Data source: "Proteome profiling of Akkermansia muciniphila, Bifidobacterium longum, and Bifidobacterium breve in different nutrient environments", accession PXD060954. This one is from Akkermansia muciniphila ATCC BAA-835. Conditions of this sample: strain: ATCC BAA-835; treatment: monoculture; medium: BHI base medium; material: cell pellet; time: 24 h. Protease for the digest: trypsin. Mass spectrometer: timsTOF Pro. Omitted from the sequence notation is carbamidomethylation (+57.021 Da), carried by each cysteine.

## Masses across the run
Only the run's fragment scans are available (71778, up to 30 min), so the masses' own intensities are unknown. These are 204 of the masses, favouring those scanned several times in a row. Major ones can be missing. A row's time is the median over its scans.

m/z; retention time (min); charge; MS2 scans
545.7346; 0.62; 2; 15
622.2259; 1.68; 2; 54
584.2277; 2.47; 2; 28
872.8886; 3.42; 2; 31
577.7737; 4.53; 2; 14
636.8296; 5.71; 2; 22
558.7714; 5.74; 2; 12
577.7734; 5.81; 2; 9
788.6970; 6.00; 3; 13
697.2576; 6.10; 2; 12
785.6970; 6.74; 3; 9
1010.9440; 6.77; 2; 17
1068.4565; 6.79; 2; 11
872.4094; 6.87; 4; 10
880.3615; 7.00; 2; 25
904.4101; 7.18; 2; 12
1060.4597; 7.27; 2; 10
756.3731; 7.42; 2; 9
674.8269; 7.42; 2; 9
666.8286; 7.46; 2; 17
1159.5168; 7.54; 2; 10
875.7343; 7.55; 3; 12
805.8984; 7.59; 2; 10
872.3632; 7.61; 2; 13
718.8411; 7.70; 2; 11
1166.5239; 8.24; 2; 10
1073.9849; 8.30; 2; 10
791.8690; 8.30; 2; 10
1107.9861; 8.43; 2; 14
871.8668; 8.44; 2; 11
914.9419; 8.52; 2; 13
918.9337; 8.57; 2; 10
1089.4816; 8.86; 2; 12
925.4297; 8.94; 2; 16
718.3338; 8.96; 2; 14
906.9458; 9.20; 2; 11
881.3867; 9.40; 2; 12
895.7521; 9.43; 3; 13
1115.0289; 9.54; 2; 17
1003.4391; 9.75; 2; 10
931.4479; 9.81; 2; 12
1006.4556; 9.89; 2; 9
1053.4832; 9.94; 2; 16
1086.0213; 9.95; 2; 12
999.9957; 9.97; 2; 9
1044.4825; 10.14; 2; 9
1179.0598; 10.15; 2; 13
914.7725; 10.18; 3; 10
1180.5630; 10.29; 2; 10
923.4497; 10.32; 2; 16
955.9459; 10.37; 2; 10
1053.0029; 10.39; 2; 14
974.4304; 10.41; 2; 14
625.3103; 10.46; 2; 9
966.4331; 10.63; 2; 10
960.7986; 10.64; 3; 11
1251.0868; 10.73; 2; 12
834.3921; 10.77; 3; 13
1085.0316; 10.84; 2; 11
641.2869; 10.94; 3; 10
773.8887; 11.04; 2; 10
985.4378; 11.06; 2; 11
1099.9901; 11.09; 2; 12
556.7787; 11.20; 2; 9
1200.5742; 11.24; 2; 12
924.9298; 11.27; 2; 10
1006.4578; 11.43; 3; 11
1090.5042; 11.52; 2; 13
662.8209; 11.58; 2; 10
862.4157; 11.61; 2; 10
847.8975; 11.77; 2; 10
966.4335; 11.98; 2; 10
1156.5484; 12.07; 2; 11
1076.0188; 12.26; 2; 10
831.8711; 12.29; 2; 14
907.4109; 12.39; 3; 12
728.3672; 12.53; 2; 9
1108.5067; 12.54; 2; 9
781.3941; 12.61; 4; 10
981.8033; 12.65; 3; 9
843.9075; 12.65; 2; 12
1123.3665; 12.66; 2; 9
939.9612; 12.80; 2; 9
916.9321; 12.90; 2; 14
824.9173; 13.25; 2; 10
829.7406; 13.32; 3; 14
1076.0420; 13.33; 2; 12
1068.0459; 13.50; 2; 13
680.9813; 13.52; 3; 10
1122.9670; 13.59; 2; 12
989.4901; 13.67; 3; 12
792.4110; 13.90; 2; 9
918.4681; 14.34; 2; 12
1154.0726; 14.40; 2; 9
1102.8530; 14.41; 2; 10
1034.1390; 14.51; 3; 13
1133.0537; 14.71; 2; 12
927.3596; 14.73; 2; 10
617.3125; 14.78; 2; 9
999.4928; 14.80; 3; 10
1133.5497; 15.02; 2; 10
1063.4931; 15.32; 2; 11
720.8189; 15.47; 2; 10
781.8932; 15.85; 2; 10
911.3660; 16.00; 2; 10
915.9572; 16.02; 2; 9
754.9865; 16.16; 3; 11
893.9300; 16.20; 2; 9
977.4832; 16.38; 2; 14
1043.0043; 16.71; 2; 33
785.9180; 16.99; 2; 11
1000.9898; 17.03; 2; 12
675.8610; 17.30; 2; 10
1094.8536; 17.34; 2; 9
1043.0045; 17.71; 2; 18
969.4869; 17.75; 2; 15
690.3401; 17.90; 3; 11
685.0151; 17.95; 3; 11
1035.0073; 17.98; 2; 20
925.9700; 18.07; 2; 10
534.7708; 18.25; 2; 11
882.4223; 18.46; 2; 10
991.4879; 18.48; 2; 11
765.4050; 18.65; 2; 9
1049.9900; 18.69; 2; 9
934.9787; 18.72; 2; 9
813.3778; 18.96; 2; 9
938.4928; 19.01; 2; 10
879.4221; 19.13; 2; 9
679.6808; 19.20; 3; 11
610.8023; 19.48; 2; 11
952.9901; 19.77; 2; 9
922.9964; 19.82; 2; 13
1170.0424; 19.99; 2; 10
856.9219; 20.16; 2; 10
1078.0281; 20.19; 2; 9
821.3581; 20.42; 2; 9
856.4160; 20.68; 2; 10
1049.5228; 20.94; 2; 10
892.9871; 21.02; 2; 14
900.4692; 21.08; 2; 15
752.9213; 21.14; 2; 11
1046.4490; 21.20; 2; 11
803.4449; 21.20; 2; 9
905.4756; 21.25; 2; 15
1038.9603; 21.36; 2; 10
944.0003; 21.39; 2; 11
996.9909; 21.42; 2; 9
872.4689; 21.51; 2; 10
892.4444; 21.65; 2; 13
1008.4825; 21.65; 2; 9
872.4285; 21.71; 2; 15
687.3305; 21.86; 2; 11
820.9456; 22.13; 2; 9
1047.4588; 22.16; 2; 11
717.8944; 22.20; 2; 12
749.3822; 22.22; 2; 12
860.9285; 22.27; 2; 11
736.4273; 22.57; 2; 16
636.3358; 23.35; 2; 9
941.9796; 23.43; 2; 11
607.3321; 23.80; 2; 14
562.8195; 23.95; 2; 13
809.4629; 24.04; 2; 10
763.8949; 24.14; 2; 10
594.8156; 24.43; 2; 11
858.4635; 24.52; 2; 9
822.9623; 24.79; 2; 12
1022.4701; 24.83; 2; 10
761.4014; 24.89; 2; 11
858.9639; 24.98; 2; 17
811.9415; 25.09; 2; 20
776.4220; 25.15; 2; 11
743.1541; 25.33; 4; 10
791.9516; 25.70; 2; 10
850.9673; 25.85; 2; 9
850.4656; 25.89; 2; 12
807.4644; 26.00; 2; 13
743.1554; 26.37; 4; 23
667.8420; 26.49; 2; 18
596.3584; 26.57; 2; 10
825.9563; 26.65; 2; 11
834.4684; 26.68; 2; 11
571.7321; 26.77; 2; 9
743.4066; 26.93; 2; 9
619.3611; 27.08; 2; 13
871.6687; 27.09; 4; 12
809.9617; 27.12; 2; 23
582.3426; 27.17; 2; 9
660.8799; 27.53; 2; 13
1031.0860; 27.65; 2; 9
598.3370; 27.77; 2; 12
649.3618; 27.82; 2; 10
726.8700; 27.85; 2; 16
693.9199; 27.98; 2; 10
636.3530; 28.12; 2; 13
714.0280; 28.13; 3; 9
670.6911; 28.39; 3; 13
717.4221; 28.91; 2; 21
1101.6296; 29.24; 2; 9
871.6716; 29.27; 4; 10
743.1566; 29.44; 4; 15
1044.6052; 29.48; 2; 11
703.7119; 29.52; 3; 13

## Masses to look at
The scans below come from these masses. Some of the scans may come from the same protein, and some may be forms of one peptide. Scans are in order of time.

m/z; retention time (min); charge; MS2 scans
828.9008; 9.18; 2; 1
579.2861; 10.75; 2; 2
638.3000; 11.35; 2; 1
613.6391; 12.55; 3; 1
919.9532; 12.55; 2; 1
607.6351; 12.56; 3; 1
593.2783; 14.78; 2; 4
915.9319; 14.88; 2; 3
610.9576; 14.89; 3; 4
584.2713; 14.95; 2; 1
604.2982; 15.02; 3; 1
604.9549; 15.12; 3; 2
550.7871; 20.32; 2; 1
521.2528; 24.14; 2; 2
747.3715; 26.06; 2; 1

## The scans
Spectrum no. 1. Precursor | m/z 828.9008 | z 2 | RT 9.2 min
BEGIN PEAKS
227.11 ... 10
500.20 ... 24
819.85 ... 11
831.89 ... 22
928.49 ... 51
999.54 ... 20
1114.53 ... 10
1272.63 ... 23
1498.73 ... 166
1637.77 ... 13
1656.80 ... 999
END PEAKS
Shortlist: {"SAPESADAPVNRPSMK": "probable"}
Protein: Cytochrome C family protein (Amuc_0379, B2UNA6)
Explained peaks:
mz,ion
928.49,y8
999.54,y9
1272.63,y12
1498.73,y14
1656.80,precursor

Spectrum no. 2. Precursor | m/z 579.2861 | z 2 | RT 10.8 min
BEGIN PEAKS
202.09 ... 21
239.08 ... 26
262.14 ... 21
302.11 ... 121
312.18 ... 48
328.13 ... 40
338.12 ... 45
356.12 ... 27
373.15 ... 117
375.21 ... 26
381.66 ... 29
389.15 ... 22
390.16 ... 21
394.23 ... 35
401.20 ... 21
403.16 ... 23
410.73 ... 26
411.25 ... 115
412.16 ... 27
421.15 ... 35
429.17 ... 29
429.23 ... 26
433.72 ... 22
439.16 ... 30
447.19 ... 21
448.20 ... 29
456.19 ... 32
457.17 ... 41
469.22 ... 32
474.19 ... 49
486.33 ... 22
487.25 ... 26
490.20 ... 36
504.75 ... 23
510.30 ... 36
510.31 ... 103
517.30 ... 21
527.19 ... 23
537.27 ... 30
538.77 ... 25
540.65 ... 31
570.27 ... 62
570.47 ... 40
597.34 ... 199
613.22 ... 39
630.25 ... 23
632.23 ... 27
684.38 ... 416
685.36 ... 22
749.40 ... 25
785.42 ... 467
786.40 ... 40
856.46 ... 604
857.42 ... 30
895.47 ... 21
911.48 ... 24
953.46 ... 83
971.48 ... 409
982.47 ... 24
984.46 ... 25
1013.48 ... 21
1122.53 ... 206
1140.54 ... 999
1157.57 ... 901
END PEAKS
Shortlist: {"WDATSSVVHR": "secure"}
Protein: Cytochrome C family protein (Amuc_0379, B2UNA6)
Explained peaks:
mz,ion
312.18,y2
411.25,y3
510.31,y4
597.34,y5
684.38,y6
785.42,y7
856.46,y8
971.48,y9
302.11,b2
373.15,b3
474.19,b4
953.46,y9-H2O
456.19,b4-H2O
630.25,b6-H2O
570.27,precursor-H2O++
1157.57,precursor

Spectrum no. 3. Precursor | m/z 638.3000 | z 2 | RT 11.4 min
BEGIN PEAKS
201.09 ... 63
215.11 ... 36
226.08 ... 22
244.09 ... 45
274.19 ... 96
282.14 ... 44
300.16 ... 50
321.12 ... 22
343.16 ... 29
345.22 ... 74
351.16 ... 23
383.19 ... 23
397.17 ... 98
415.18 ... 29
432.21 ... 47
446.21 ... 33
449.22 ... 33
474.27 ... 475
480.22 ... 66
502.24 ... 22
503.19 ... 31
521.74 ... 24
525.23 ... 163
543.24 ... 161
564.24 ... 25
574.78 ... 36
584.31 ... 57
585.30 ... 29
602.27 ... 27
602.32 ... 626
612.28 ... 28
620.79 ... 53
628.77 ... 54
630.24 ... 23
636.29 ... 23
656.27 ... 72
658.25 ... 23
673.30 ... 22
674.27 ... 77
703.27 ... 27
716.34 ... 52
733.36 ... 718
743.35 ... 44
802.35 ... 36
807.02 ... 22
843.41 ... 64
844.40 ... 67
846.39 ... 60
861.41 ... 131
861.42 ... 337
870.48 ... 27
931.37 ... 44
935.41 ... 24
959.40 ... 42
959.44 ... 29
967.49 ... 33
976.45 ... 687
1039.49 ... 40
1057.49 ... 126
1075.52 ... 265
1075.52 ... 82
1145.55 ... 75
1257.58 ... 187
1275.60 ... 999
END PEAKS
Shortlist: {"EAVDQMQEAVR": "secure"}
Protein: Cytochrome C family protein (Amuc_0379, B2UNA6)
Explained peaks:
mz,ion
274.19,y2
345.22,y3
474.27,y4
602.32,y5
733.36,y6
861.42,y7
976.45,y8
1075.52,y9
201.09,b2
300.16,b3
415.18,b4
543.24,b5
674.27,b6
802.35,b7
931.37,b8
584.31,y5-H2O
585.30,y5-NH3
716.34,y6-NH3
843.41,y7-H2O
844.40,y7-NH3
959.44,y8-NH3
480.22,y8-NH3++
282.14,b3-H2O
397.17,b4-H2O
525.23,b5-H2O
656.27,b6-H2O
1275.60,precursor
244.09,internal DQ
343.16,internal VDQ
503.19,internal DQMQ

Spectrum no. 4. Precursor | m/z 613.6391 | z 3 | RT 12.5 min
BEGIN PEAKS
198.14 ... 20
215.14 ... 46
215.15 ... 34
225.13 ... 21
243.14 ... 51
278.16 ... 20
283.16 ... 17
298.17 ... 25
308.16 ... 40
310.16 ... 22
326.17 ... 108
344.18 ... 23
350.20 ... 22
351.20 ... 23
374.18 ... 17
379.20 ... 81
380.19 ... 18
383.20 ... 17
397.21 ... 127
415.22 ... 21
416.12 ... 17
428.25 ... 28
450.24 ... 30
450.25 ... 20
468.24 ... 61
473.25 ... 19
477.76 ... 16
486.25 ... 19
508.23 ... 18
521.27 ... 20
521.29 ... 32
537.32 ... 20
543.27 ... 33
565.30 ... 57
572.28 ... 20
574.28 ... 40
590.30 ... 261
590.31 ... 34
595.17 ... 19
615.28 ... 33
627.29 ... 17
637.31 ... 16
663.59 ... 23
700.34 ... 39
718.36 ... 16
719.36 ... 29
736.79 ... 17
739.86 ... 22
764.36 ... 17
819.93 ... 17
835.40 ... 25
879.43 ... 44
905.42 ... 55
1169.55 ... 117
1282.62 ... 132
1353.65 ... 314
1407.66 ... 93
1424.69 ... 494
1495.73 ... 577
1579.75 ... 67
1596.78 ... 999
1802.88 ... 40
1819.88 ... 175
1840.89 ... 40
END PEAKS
Shortlist: {"ELTAAALHQADQPSGAMK": "secure"}
Protein: Cytochrome C family protein (Amuc_0379, B2UNA6)
Explained peaks:
mz,ion
278.16,y2
590.30,y6
718.36,y7
1169.55,y11
1282.62,y12
1353.65,y13
1424.69,y14
1495.73,y15
1596.78,y16
243.14,b2
344.18,b3
415.22,b4
486.25,b5
572.28,y6-H2O
700.34,y7-H2O
508.23,y10-NH3++
1407.66,y14-NH3
739.86,y15-NH3++
1579.75,y16-NH3
225.13,b2-H2O
326.17,b3-H2O
397.21,b4-H2O
468.24,b5-H2O
215.14,a2
450.25,internal ALHQ

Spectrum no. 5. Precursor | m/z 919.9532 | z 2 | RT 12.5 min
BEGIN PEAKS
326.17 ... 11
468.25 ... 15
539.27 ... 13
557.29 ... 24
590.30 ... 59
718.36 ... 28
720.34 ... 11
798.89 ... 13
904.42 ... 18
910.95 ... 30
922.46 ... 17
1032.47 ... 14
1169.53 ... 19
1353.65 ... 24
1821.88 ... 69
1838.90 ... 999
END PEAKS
Same neutral mass as scan 4, in a different charge state and at about the same time. The peaks in common include scan 4's y6, y7, y11 and y13.
Shortlist: {"ELTAAALHQADQPSGAMK": "probable"}
Protein: Cytochrome C family protein (Amuc_0379, B2UNA6)
Explained peaks:
mz,ion
590.30,y6
718.36,y7
904.42,y9
1032.47,y10
1169.53,y11
1353.65,y13
798.89,y16++
557.29,b6
468.25,b9++
326.17,b3-H2O
539.27,b6-H2O
910.95,precursor-H2O++
1838.90,precursor

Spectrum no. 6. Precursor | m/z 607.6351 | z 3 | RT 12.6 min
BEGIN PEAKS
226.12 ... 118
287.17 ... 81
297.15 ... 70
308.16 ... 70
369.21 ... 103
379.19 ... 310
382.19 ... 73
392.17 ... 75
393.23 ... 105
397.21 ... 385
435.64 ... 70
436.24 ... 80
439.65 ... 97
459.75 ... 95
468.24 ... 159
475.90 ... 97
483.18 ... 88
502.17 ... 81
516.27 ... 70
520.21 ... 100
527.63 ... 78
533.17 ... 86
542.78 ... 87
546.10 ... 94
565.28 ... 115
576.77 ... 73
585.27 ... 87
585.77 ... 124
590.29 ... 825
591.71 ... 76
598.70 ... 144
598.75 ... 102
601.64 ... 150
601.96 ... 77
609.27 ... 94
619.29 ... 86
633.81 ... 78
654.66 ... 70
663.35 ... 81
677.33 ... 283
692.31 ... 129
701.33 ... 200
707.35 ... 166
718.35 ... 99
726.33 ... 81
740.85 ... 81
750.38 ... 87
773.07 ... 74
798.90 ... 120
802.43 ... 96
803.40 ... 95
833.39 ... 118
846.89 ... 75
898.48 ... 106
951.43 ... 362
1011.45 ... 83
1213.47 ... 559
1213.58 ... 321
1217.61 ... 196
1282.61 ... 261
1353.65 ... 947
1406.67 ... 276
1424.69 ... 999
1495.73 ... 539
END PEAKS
Relative to scan 5, this peptide measures about 18.01 Da lighter. The peaks in common include scan 5's y6, y7, y13 and y16++.
Shortlist: {"[-18.0106]-ELTAAALHQADQPSGAMK": "favoured"}
Protein: Cytochrome C family protein (Amuc_0379, B2UNA6), if the peptide is right
Explained peaks:
mz,ion
590.29,y6
718.35,y7
833.39,y8
585.27,y11++
1282.61,y12
1353.65,y13
677.33,y13++
1424.69,y14
1495.73,y15
798.90,y16++
397.21,b4
468.24,b5
701.33,y7-NH3
1406.67,y14-H2O
308.16,b3-H2O
379.19,b4-H2O
1213.58,b12-H2O
369.21,a4
601.64,precursor-H2O+++
601.96,precursor-NH3+++
226.12,internal QP
585.77,y11++ isotope

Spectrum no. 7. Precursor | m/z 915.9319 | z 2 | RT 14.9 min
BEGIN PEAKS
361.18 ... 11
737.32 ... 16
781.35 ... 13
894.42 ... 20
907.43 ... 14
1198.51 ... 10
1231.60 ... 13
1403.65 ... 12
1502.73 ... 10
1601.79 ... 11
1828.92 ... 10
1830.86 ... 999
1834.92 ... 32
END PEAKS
Shortlist: {"GGDVVGDHTVIFASDGER": "probable"}
Protein: 4-hydroxy-tetrahydrodipicolinate reductase (dapB, B2UMF1)
Explained peaks:
mz,ion
361.18,y3
781.35,y7
894.42,y8
1231.60,y11
1403.65,y13
1502.73,y14
1601.79,y15
737.32,b8
907.43,precursor-NH3++
1830.86,precursor

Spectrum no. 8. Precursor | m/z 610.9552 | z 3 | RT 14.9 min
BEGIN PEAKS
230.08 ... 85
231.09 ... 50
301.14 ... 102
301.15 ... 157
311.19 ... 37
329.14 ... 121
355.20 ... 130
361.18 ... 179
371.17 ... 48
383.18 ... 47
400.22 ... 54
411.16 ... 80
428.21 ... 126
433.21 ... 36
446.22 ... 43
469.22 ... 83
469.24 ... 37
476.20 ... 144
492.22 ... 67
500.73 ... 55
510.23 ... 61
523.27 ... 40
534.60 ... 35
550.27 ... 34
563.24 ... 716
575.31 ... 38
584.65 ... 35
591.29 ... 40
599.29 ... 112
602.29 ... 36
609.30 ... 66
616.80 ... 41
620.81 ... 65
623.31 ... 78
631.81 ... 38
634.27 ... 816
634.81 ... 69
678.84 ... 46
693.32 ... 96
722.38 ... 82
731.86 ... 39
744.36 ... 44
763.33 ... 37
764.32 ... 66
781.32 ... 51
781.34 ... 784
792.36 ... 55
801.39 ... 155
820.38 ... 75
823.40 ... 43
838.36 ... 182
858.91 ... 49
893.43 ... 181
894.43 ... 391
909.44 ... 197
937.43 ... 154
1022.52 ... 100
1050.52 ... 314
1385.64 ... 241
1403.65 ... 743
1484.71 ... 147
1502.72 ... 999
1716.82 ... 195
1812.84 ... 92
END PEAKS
Same neutral mass as scan 7, at another charge and at about the same time. Recurring here: scan 7's y3, y7, y8, y13 and y14.
Shortlist: {"GGDVVGDHTVIFASDGER": "secure"}
Protein: 4-hydroxy-tetrahydrodipicolinate reductase (dapB, B2UMF1)
Explained peaks:
mz,ion
361.18,y3
476.20,y4
563.24,y5
634.27,y6
781.34,y7
894.43,y8
1403.65,y13
1502.72,y14
801.39,y15++
1716.82,y16
858.91,y16++
230.08,b3
329.14,b4
428.21,b5
838.36,b9
937.43,b10
469.22,b10++
1050.52,b11
599.29,b12++
634.81,b13++
763.33,y7-H2O
764.32,y7-NH3
1385.64,y13-H2O
693.32,y13-H2O++
1484.71,y14-H2O
301.15,a4
400.22,a5
909.44,a10
1022.52,a11
411.16,internal GDHT

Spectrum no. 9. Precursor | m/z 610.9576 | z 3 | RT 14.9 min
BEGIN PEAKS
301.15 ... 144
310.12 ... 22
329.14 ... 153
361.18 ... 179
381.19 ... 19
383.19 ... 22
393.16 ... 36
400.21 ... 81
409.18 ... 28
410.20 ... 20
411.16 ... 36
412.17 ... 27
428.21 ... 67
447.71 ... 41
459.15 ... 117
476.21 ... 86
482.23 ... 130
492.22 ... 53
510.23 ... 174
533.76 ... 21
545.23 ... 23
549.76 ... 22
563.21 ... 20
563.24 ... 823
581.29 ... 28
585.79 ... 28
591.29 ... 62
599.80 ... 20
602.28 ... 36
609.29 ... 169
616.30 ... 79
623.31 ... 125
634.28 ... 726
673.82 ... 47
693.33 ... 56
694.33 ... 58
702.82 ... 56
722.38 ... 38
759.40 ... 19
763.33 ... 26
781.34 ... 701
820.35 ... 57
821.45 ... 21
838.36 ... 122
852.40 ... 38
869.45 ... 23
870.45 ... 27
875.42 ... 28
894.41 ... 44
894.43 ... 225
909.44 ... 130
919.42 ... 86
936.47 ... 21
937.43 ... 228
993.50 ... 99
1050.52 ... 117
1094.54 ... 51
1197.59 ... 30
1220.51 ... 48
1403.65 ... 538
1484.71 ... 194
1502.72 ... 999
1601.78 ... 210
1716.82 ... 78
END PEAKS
The same neutral mass as scan 7, at another charge and at about the same time. Shared peaks include scan 7's y3, y7, y8, y13, y14 and y15.
Shortlist: {"GGDVVGDHTVIFASDGER": "secure"}
Protein: 4-hydroxy-tetrahydrodipicolinate reductase (dapB, B2UMF1)
Explained peaks:
mz,ion
361.18,y3
476.21,y4
563.24,y5
634.28,y6
781.34,y7
894.43,y8
447.71,y8++
993.50,y9
1094.54,y10
616.30,y11++
673.82,y12++
1403.65,y13
1502.72,y14
1601.78,y15
1716.82,y16
329.14,b4
428.21,b5
838.36,b9
937.43,b10
1050.52,b11
1197.59,b12
545.23,y5-H2O
763.33,y7-H2O
693.33,y13-H2O++
1484.71,y14-H2O
410.20,b5-H2O
820.35,b9-H2O
919.42,b10-H2O
301.15,a4
400.21,a5
909.44,a10
310.12,internal GDH
409.18,internal VGDH

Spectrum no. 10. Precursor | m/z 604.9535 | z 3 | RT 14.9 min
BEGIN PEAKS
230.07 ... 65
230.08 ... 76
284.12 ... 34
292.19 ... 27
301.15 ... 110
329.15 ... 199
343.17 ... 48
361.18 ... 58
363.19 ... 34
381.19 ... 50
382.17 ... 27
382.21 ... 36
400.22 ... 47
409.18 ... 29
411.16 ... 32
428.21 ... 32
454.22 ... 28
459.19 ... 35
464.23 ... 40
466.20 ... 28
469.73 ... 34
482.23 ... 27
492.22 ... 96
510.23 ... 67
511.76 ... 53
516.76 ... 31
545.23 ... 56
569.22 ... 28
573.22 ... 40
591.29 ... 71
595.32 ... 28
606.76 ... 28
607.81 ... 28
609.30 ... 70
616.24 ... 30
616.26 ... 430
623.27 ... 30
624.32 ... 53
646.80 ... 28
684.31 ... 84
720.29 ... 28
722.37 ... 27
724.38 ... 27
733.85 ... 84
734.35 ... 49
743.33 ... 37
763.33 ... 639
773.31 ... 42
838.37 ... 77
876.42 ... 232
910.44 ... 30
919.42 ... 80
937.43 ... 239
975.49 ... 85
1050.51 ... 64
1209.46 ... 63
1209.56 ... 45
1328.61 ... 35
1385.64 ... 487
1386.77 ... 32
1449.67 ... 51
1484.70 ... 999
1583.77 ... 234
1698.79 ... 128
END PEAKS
Relative to scan 8, this peptide measures about 18.01 Da lighter. The peaks in common include that scan's b3, b4, b5, b9, b10, b11 and y3. Shifted by that mass: that scan's y5 to 545.23, y6 to 616.26, y7 to 763.33, y8 to 876.42, y13 to 1385.64.
Shortlist: {"GGDVVGDHTVIFAS[-18.0106]DGER": "uncertain", "GGDVVGDHTVIFASD[-18.0106]GER": "outside chance", "GGDVVGDHTVIFASDGE[-18.0106]R": "outside chance"}
Protein: 4-hydroxy-tetrahydrodipicolinate reductase (dapB, B2UMF1)
Explained peaks under the best match:
mz,ion
361.18,y3
545.23,y5
616.26,y6
763.33,y7
382.17,y7++
876.42,y8
975.49,y9
1328.61,y12
1385.64,y13
1484.70,y14
1583.77,y15
1698.79,y16
230.08,b3
329.15,b4
428.21,b5
838.37,b9
937.43,b10
1050.51,b11
343.17,y3-H2O
459.19,y4-NH3
684.31,y13-H2O++
733.85,y14-H2O++
734.35,y14-NH3++
919.42,b10-H2O
516.76,b11-H2O++
301.15,a4
409.18,internal VGDH
411.16,internal GDHT

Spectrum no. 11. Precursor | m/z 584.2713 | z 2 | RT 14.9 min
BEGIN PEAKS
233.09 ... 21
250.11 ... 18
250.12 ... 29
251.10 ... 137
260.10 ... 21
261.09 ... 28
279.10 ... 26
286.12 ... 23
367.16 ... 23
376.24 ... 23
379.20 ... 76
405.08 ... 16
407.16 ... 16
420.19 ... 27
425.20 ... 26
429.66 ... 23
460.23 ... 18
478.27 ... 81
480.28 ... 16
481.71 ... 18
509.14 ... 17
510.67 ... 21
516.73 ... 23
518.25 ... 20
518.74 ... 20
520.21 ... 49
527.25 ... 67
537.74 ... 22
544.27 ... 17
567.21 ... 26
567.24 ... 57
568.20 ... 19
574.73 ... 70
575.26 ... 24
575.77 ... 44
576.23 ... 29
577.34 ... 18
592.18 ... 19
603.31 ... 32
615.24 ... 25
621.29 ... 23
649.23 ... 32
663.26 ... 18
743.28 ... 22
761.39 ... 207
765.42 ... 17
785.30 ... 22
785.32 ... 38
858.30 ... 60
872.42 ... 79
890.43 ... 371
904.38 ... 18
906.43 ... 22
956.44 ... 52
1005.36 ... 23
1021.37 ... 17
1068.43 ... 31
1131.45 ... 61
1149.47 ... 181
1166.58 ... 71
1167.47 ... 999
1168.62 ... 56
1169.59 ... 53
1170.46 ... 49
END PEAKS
Shortlist: {"NYEDS[-18.0106]VVFGR": "uncertain", "NYED[-18.0106]SVVFGR": "uncertain"}
Protein: 4-hydroxy-tetrahydrodipicolinate reductase (dapB, B2UMF1)
Explained peaks under the best match:
mz,ion
379.20,y3
478.27,y4
577.34,y5
761.39,y7
890.43,y8
527.25,y9++
407.16,b3
872.42,y8-H2O
518.25,y9-H2O++
518.74,y9-NH3++
260.10,b2-H2O
261.09,b2-NH3
250.12,a2
575.26,precursor-H2O++
575.77,precursor-NH3++

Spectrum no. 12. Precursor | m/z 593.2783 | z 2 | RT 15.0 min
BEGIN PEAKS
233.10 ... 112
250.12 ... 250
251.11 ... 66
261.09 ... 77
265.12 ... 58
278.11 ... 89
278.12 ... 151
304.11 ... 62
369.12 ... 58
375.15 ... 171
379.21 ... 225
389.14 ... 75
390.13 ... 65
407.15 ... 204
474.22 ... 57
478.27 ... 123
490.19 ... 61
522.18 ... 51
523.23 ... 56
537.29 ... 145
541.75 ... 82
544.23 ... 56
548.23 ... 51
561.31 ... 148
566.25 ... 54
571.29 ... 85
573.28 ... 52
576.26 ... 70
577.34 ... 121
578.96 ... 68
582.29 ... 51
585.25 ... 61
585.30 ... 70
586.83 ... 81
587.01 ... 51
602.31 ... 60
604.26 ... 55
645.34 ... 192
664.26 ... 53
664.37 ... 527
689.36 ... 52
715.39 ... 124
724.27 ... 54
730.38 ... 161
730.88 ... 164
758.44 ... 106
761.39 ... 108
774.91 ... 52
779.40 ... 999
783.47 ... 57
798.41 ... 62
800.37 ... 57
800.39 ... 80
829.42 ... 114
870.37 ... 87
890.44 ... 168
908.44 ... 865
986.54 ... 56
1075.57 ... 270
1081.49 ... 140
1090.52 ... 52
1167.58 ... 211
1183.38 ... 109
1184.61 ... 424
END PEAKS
Shortlist: {"NYEDSVVFGR": "secure"}
Protein: 4-hydroxy-tetrahydrodipicolinate reductase (dapB, B2UMF1)
Explained peaks:
mz,ion
379.21,y3
478.27,y4
577.34,y5
664.37,y6
779.40,y7
908.44,y8
278.11,b2
407.15,b3
522.18,b4
761.39,y7-H2O
890.44,y8-H2O
261.09,b2-NH3
389.14,b3-H2O
390.13,b3-NH3
250.12,a2

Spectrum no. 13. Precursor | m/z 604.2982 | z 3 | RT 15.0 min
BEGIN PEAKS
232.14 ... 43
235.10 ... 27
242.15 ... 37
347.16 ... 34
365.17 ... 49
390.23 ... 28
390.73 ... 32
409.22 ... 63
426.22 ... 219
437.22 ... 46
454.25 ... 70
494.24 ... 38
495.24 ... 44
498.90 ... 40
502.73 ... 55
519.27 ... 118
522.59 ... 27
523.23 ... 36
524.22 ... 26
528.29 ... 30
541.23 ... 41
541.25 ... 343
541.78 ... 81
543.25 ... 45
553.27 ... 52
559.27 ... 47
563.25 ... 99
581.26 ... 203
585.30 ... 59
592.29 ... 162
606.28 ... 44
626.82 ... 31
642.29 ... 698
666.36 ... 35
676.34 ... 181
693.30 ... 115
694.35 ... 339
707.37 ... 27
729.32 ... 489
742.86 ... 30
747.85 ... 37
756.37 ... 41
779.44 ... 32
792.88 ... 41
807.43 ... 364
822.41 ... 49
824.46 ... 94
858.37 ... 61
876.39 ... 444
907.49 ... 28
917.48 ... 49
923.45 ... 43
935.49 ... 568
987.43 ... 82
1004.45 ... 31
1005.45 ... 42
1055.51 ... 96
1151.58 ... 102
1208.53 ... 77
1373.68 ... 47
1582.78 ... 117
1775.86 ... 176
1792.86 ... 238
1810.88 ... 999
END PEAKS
Shortlist: {"LDAHGSILQFSTN[+0.9840]GHGR": "secure"}
Protein: Cytochrome C family protein (Amuc_0379, B2UNA6)
Explained peaks:
mz,ion
232.14,y2
426.22,y4
541.25,y5
642.29,y6
729.32,y7
365.17,y7++
876.39,y8
1004.45,y9
502.73,y9++
559.27,y10++
756.37,y14++
1582.78,y15
437.22,b4
494.24,b5
581.26,b6
694.35,b7
807.43,b8
935.49,b9
541.78,b10++
585.30,b11++
524.22,y5-NH3
858.37,y8-H2O
987.43,y9-NH3
747.85,y14-NH3++
563.25,b6-H2O
676.34,b7-H2O
917.48,b9-H2O
1151.58,b11-H2O
626.82,b12-H2O++
409.22,a4
666.36,a7
779.44,a8
1810.88,precursor

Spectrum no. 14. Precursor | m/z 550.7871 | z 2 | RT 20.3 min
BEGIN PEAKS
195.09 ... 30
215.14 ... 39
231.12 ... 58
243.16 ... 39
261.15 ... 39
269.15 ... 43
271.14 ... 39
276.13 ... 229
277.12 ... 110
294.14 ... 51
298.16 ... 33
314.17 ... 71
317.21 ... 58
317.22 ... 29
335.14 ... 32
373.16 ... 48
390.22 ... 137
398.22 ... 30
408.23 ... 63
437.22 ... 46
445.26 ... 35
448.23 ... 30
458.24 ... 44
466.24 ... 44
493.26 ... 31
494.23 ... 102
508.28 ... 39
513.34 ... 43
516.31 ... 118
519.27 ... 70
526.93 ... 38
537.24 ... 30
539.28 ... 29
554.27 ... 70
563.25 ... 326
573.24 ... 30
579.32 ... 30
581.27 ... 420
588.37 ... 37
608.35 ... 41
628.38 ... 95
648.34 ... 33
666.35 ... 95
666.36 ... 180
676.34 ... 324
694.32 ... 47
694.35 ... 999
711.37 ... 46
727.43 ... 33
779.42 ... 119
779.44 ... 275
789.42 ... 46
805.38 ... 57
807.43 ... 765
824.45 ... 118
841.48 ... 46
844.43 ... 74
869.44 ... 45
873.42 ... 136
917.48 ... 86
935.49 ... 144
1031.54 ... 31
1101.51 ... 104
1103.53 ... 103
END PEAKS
Against scan 13, this peptide measures about 710.31 Da lighter. Shared peaks include that scan's b5, b6, b7, b8 and b9. Shifted by that mass: scan 13's y9 to 294.14 (y2 here).
Shortlist: {"LDAHGSILQF": "secure"}
Protein: Cytochrome C family protein (Amuc_0379, B2UNA6)
Explained peaks:
mz,ion
294.14,y2
494.23,b5
581.27,b6
694.35,b7
807.43,b8
935.49,b9
276.13,y2-H2O
277.12,y2-NH3
563.25,b6-H2O
676.34,b7-H2O
789.42,b8-H2O
917.48,b9-H2O
466.24,a5
666.36,a7
779.44,a8
195.09,internal HG

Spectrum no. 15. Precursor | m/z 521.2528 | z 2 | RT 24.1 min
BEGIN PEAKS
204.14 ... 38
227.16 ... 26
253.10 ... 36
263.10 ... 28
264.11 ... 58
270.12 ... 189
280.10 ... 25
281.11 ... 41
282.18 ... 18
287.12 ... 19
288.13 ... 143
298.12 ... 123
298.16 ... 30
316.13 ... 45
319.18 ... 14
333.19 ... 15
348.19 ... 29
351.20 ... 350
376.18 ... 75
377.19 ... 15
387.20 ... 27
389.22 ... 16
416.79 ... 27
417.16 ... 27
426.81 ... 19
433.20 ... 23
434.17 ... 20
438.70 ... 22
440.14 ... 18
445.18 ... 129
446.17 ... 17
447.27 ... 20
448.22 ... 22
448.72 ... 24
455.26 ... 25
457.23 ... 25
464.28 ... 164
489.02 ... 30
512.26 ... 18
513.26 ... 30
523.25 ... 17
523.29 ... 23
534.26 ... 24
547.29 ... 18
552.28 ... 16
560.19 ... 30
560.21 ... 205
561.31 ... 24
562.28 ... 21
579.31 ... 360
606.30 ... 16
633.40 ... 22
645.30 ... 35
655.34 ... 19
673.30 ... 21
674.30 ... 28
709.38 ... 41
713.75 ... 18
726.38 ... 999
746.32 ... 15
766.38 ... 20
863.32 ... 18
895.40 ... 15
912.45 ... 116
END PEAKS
Shortlist: {"EWFDIFGK": "secure"}
Protein: Cytochrome C family protein (Amuc_0379, B2UNA6)
Explained peaks:
mz,ion
204.14,y2
351.20,y3
464.28,y4
579.31,y5
726.38,y6
912.45,y7
316.13,b2
895.40,b7
333.19,y3-H2O
561.31,y5-H2O
562.28,y5-NH3
448.22,y7-NH3++
298.12,b2-H2O
445.18,b3-H2O
560.21,b4-H2O
673.30,b5-H2O
288.13,a2
263.10,internal FD
376.18,internal FDI
433.20,internal DIFG
523.25,internal FDIF
448.72,y7-NH3++ isotope

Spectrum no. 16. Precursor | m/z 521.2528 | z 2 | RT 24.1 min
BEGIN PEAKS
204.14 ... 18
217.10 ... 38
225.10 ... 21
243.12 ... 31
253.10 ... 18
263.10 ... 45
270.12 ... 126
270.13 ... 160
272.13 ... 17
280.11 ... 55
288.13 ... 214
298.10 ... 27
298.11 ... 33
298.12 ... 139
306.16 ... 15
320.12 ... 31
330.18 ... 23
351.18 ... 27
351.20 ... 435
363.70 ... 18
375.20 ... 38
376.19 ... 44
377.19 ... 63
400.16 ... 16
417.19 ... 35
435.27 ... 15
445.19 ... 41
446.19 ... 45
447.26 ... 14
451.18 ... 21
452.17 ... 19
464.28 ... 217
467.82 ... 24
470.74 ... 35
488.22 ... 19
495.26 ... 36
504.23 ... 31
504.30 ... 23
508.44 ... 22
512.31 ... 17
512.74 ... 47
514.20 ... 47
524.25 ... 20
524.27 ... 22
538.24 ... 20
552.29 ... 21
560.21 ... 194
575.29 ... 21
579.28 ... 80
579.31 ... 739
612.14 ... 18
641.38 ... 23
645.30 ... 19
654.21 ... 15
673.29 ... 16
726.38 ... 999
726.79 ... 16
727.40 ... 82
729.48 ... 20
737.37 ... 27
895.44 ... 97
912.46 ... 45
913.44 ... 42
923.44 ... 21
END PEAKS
The same precursor as scan 15 and at about the same time. Recurring here: scan 15's y2, y3, y4, y5, y6 and y7.
Shortlist: {"EWFDIFGK": "secure"}
Protein: Cytochrome C family protein (Amuc_0379, B2UNA6)
Explained peaks:
mz,ion
204.14,y2
351.20,y3
464.28,y4
579.31,y5
726.38,y6
363.70,y6++
912.46,y7
447.26,y4-NH3
895.44,y7-NH3
298.12,b2-H2O
560.21,b4-H2O
673.29,b5-H2O
288.13,a2
512.74,precursor-NH3++
263.10,internal FD
376.19,internal FDI

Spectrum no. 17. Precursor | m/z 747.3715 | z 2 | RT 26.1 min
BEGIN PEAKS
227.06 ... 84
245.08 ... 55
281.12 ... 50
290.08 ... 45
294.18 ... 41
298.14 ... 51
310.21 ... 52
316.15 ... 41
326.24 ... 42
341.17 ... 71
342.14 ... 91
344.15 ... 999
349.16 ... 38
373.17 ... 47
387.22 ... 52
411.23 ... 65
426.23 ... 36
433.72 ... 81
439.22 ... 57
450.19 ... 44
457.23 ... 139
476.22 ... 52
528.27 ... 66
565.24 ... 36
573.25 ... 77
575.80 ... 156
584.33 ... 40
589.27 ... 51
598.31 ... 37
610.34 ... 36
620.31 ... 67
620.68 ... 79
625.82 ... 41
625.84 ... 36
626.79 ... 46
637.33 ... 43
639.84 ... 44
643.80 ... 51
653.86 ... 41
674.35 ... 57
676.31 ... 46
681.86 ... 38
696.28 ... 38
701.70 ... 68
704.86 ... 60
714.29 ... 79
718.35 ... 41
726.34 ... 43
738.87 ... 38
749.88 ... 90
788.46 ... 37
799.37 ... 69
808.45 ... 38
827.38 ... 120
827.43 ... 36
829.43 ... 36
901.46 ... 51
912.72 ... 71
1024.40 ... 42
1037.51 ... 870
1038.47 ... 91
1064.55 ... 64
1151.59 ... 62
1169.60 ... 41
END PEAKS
Shortlist: {"EDVLPLLMECFK": "secure"}
Protein: Cytochrome C family protein (Amuc_0379, B2UNA6)
Explained peaks:
mz,ion
294.18,y2
714.29,y5
827.38,y6
1037.51,y8
575.80,y9++
245.08,b2
344.15,b3
457.23,b4
565.24,y4-H2O
696.28,y5-H2O
227.06,b2-H2O
439.22,b4-H2O
316.15,a3
290.08,internal EC
310.21,internal VLP

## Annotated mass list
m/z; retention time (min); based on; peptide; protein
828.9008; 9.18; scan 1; SAPESADAPVNRPSMK; Cytochrome C family protein (B2UNA6)
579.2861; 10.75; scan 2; WDATSSVVHR; Cytochrome C family protein (B2UNA6)
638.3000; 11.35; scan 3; EAVDQMQEAVR; Cytochrome C family protein (B2UNA6)
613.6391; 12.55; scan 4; ELTAAALHQADQPSGAMK; Cytochrome C family protein (B2UNA6)
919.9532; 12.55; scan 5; ELTAAALHQADQPSGAMK; Cytochrome C family protein (B2UNA6)
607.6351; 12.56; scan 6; [-18.0106]-ELTAAALHQADQPSGAMK (uncertain); Cytochrome C family protein (B2UNA6), if the peptide is right
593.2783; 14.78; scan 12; NYEDSVVFGR; dapB
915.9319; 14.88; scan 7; GGDVVGDHTVIFASDGER; dapB
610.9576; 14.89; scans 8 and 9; GGDVVGDHTVIFASDGER; dapB
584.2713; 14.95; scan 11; NYEDS[-18.0106]VVFGR (site uncertain); dapB
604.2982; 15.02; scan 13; LDAHGSILQFSTN[+0.9840]GHGR; Cytochrome C family protein (B2UNA6)
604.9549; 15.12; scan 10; GGDVVGDHTVIFAS[-18.0106]DGER (site uncertain); dapB
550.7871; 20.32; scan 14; LDAHGSILQF; Cytochrome C family protein (B2UNA6)
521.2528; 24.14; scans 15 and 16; EWFDIFGK; Cytochrome C family protein (B2UNA6)
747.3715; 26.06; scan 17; EDVLPLLMECFK; Cytochrome C family protein (B2UNA6)

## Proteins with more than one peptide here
- Scans 1, 2, 3, 4, 5, 13, 14, 15, 16 and 17: 8 peptides of Cytochrome C family protein (Amuc_0379, B2UNA6). These scans cover residues 10-25, 116-132, 179-186, 473-484, 571-588, 612-621 and 635-645 of its 767 residues. Scan 6 may belong here too.
- Scans 7, 8, 9, 10, 11 and 12: 2 peptides of 4-hydroxy-tetrahydrodipicolinate reductase (dapB, B2UMF1). These scans cover residues 158-167 and 186-203 of its 246 residues.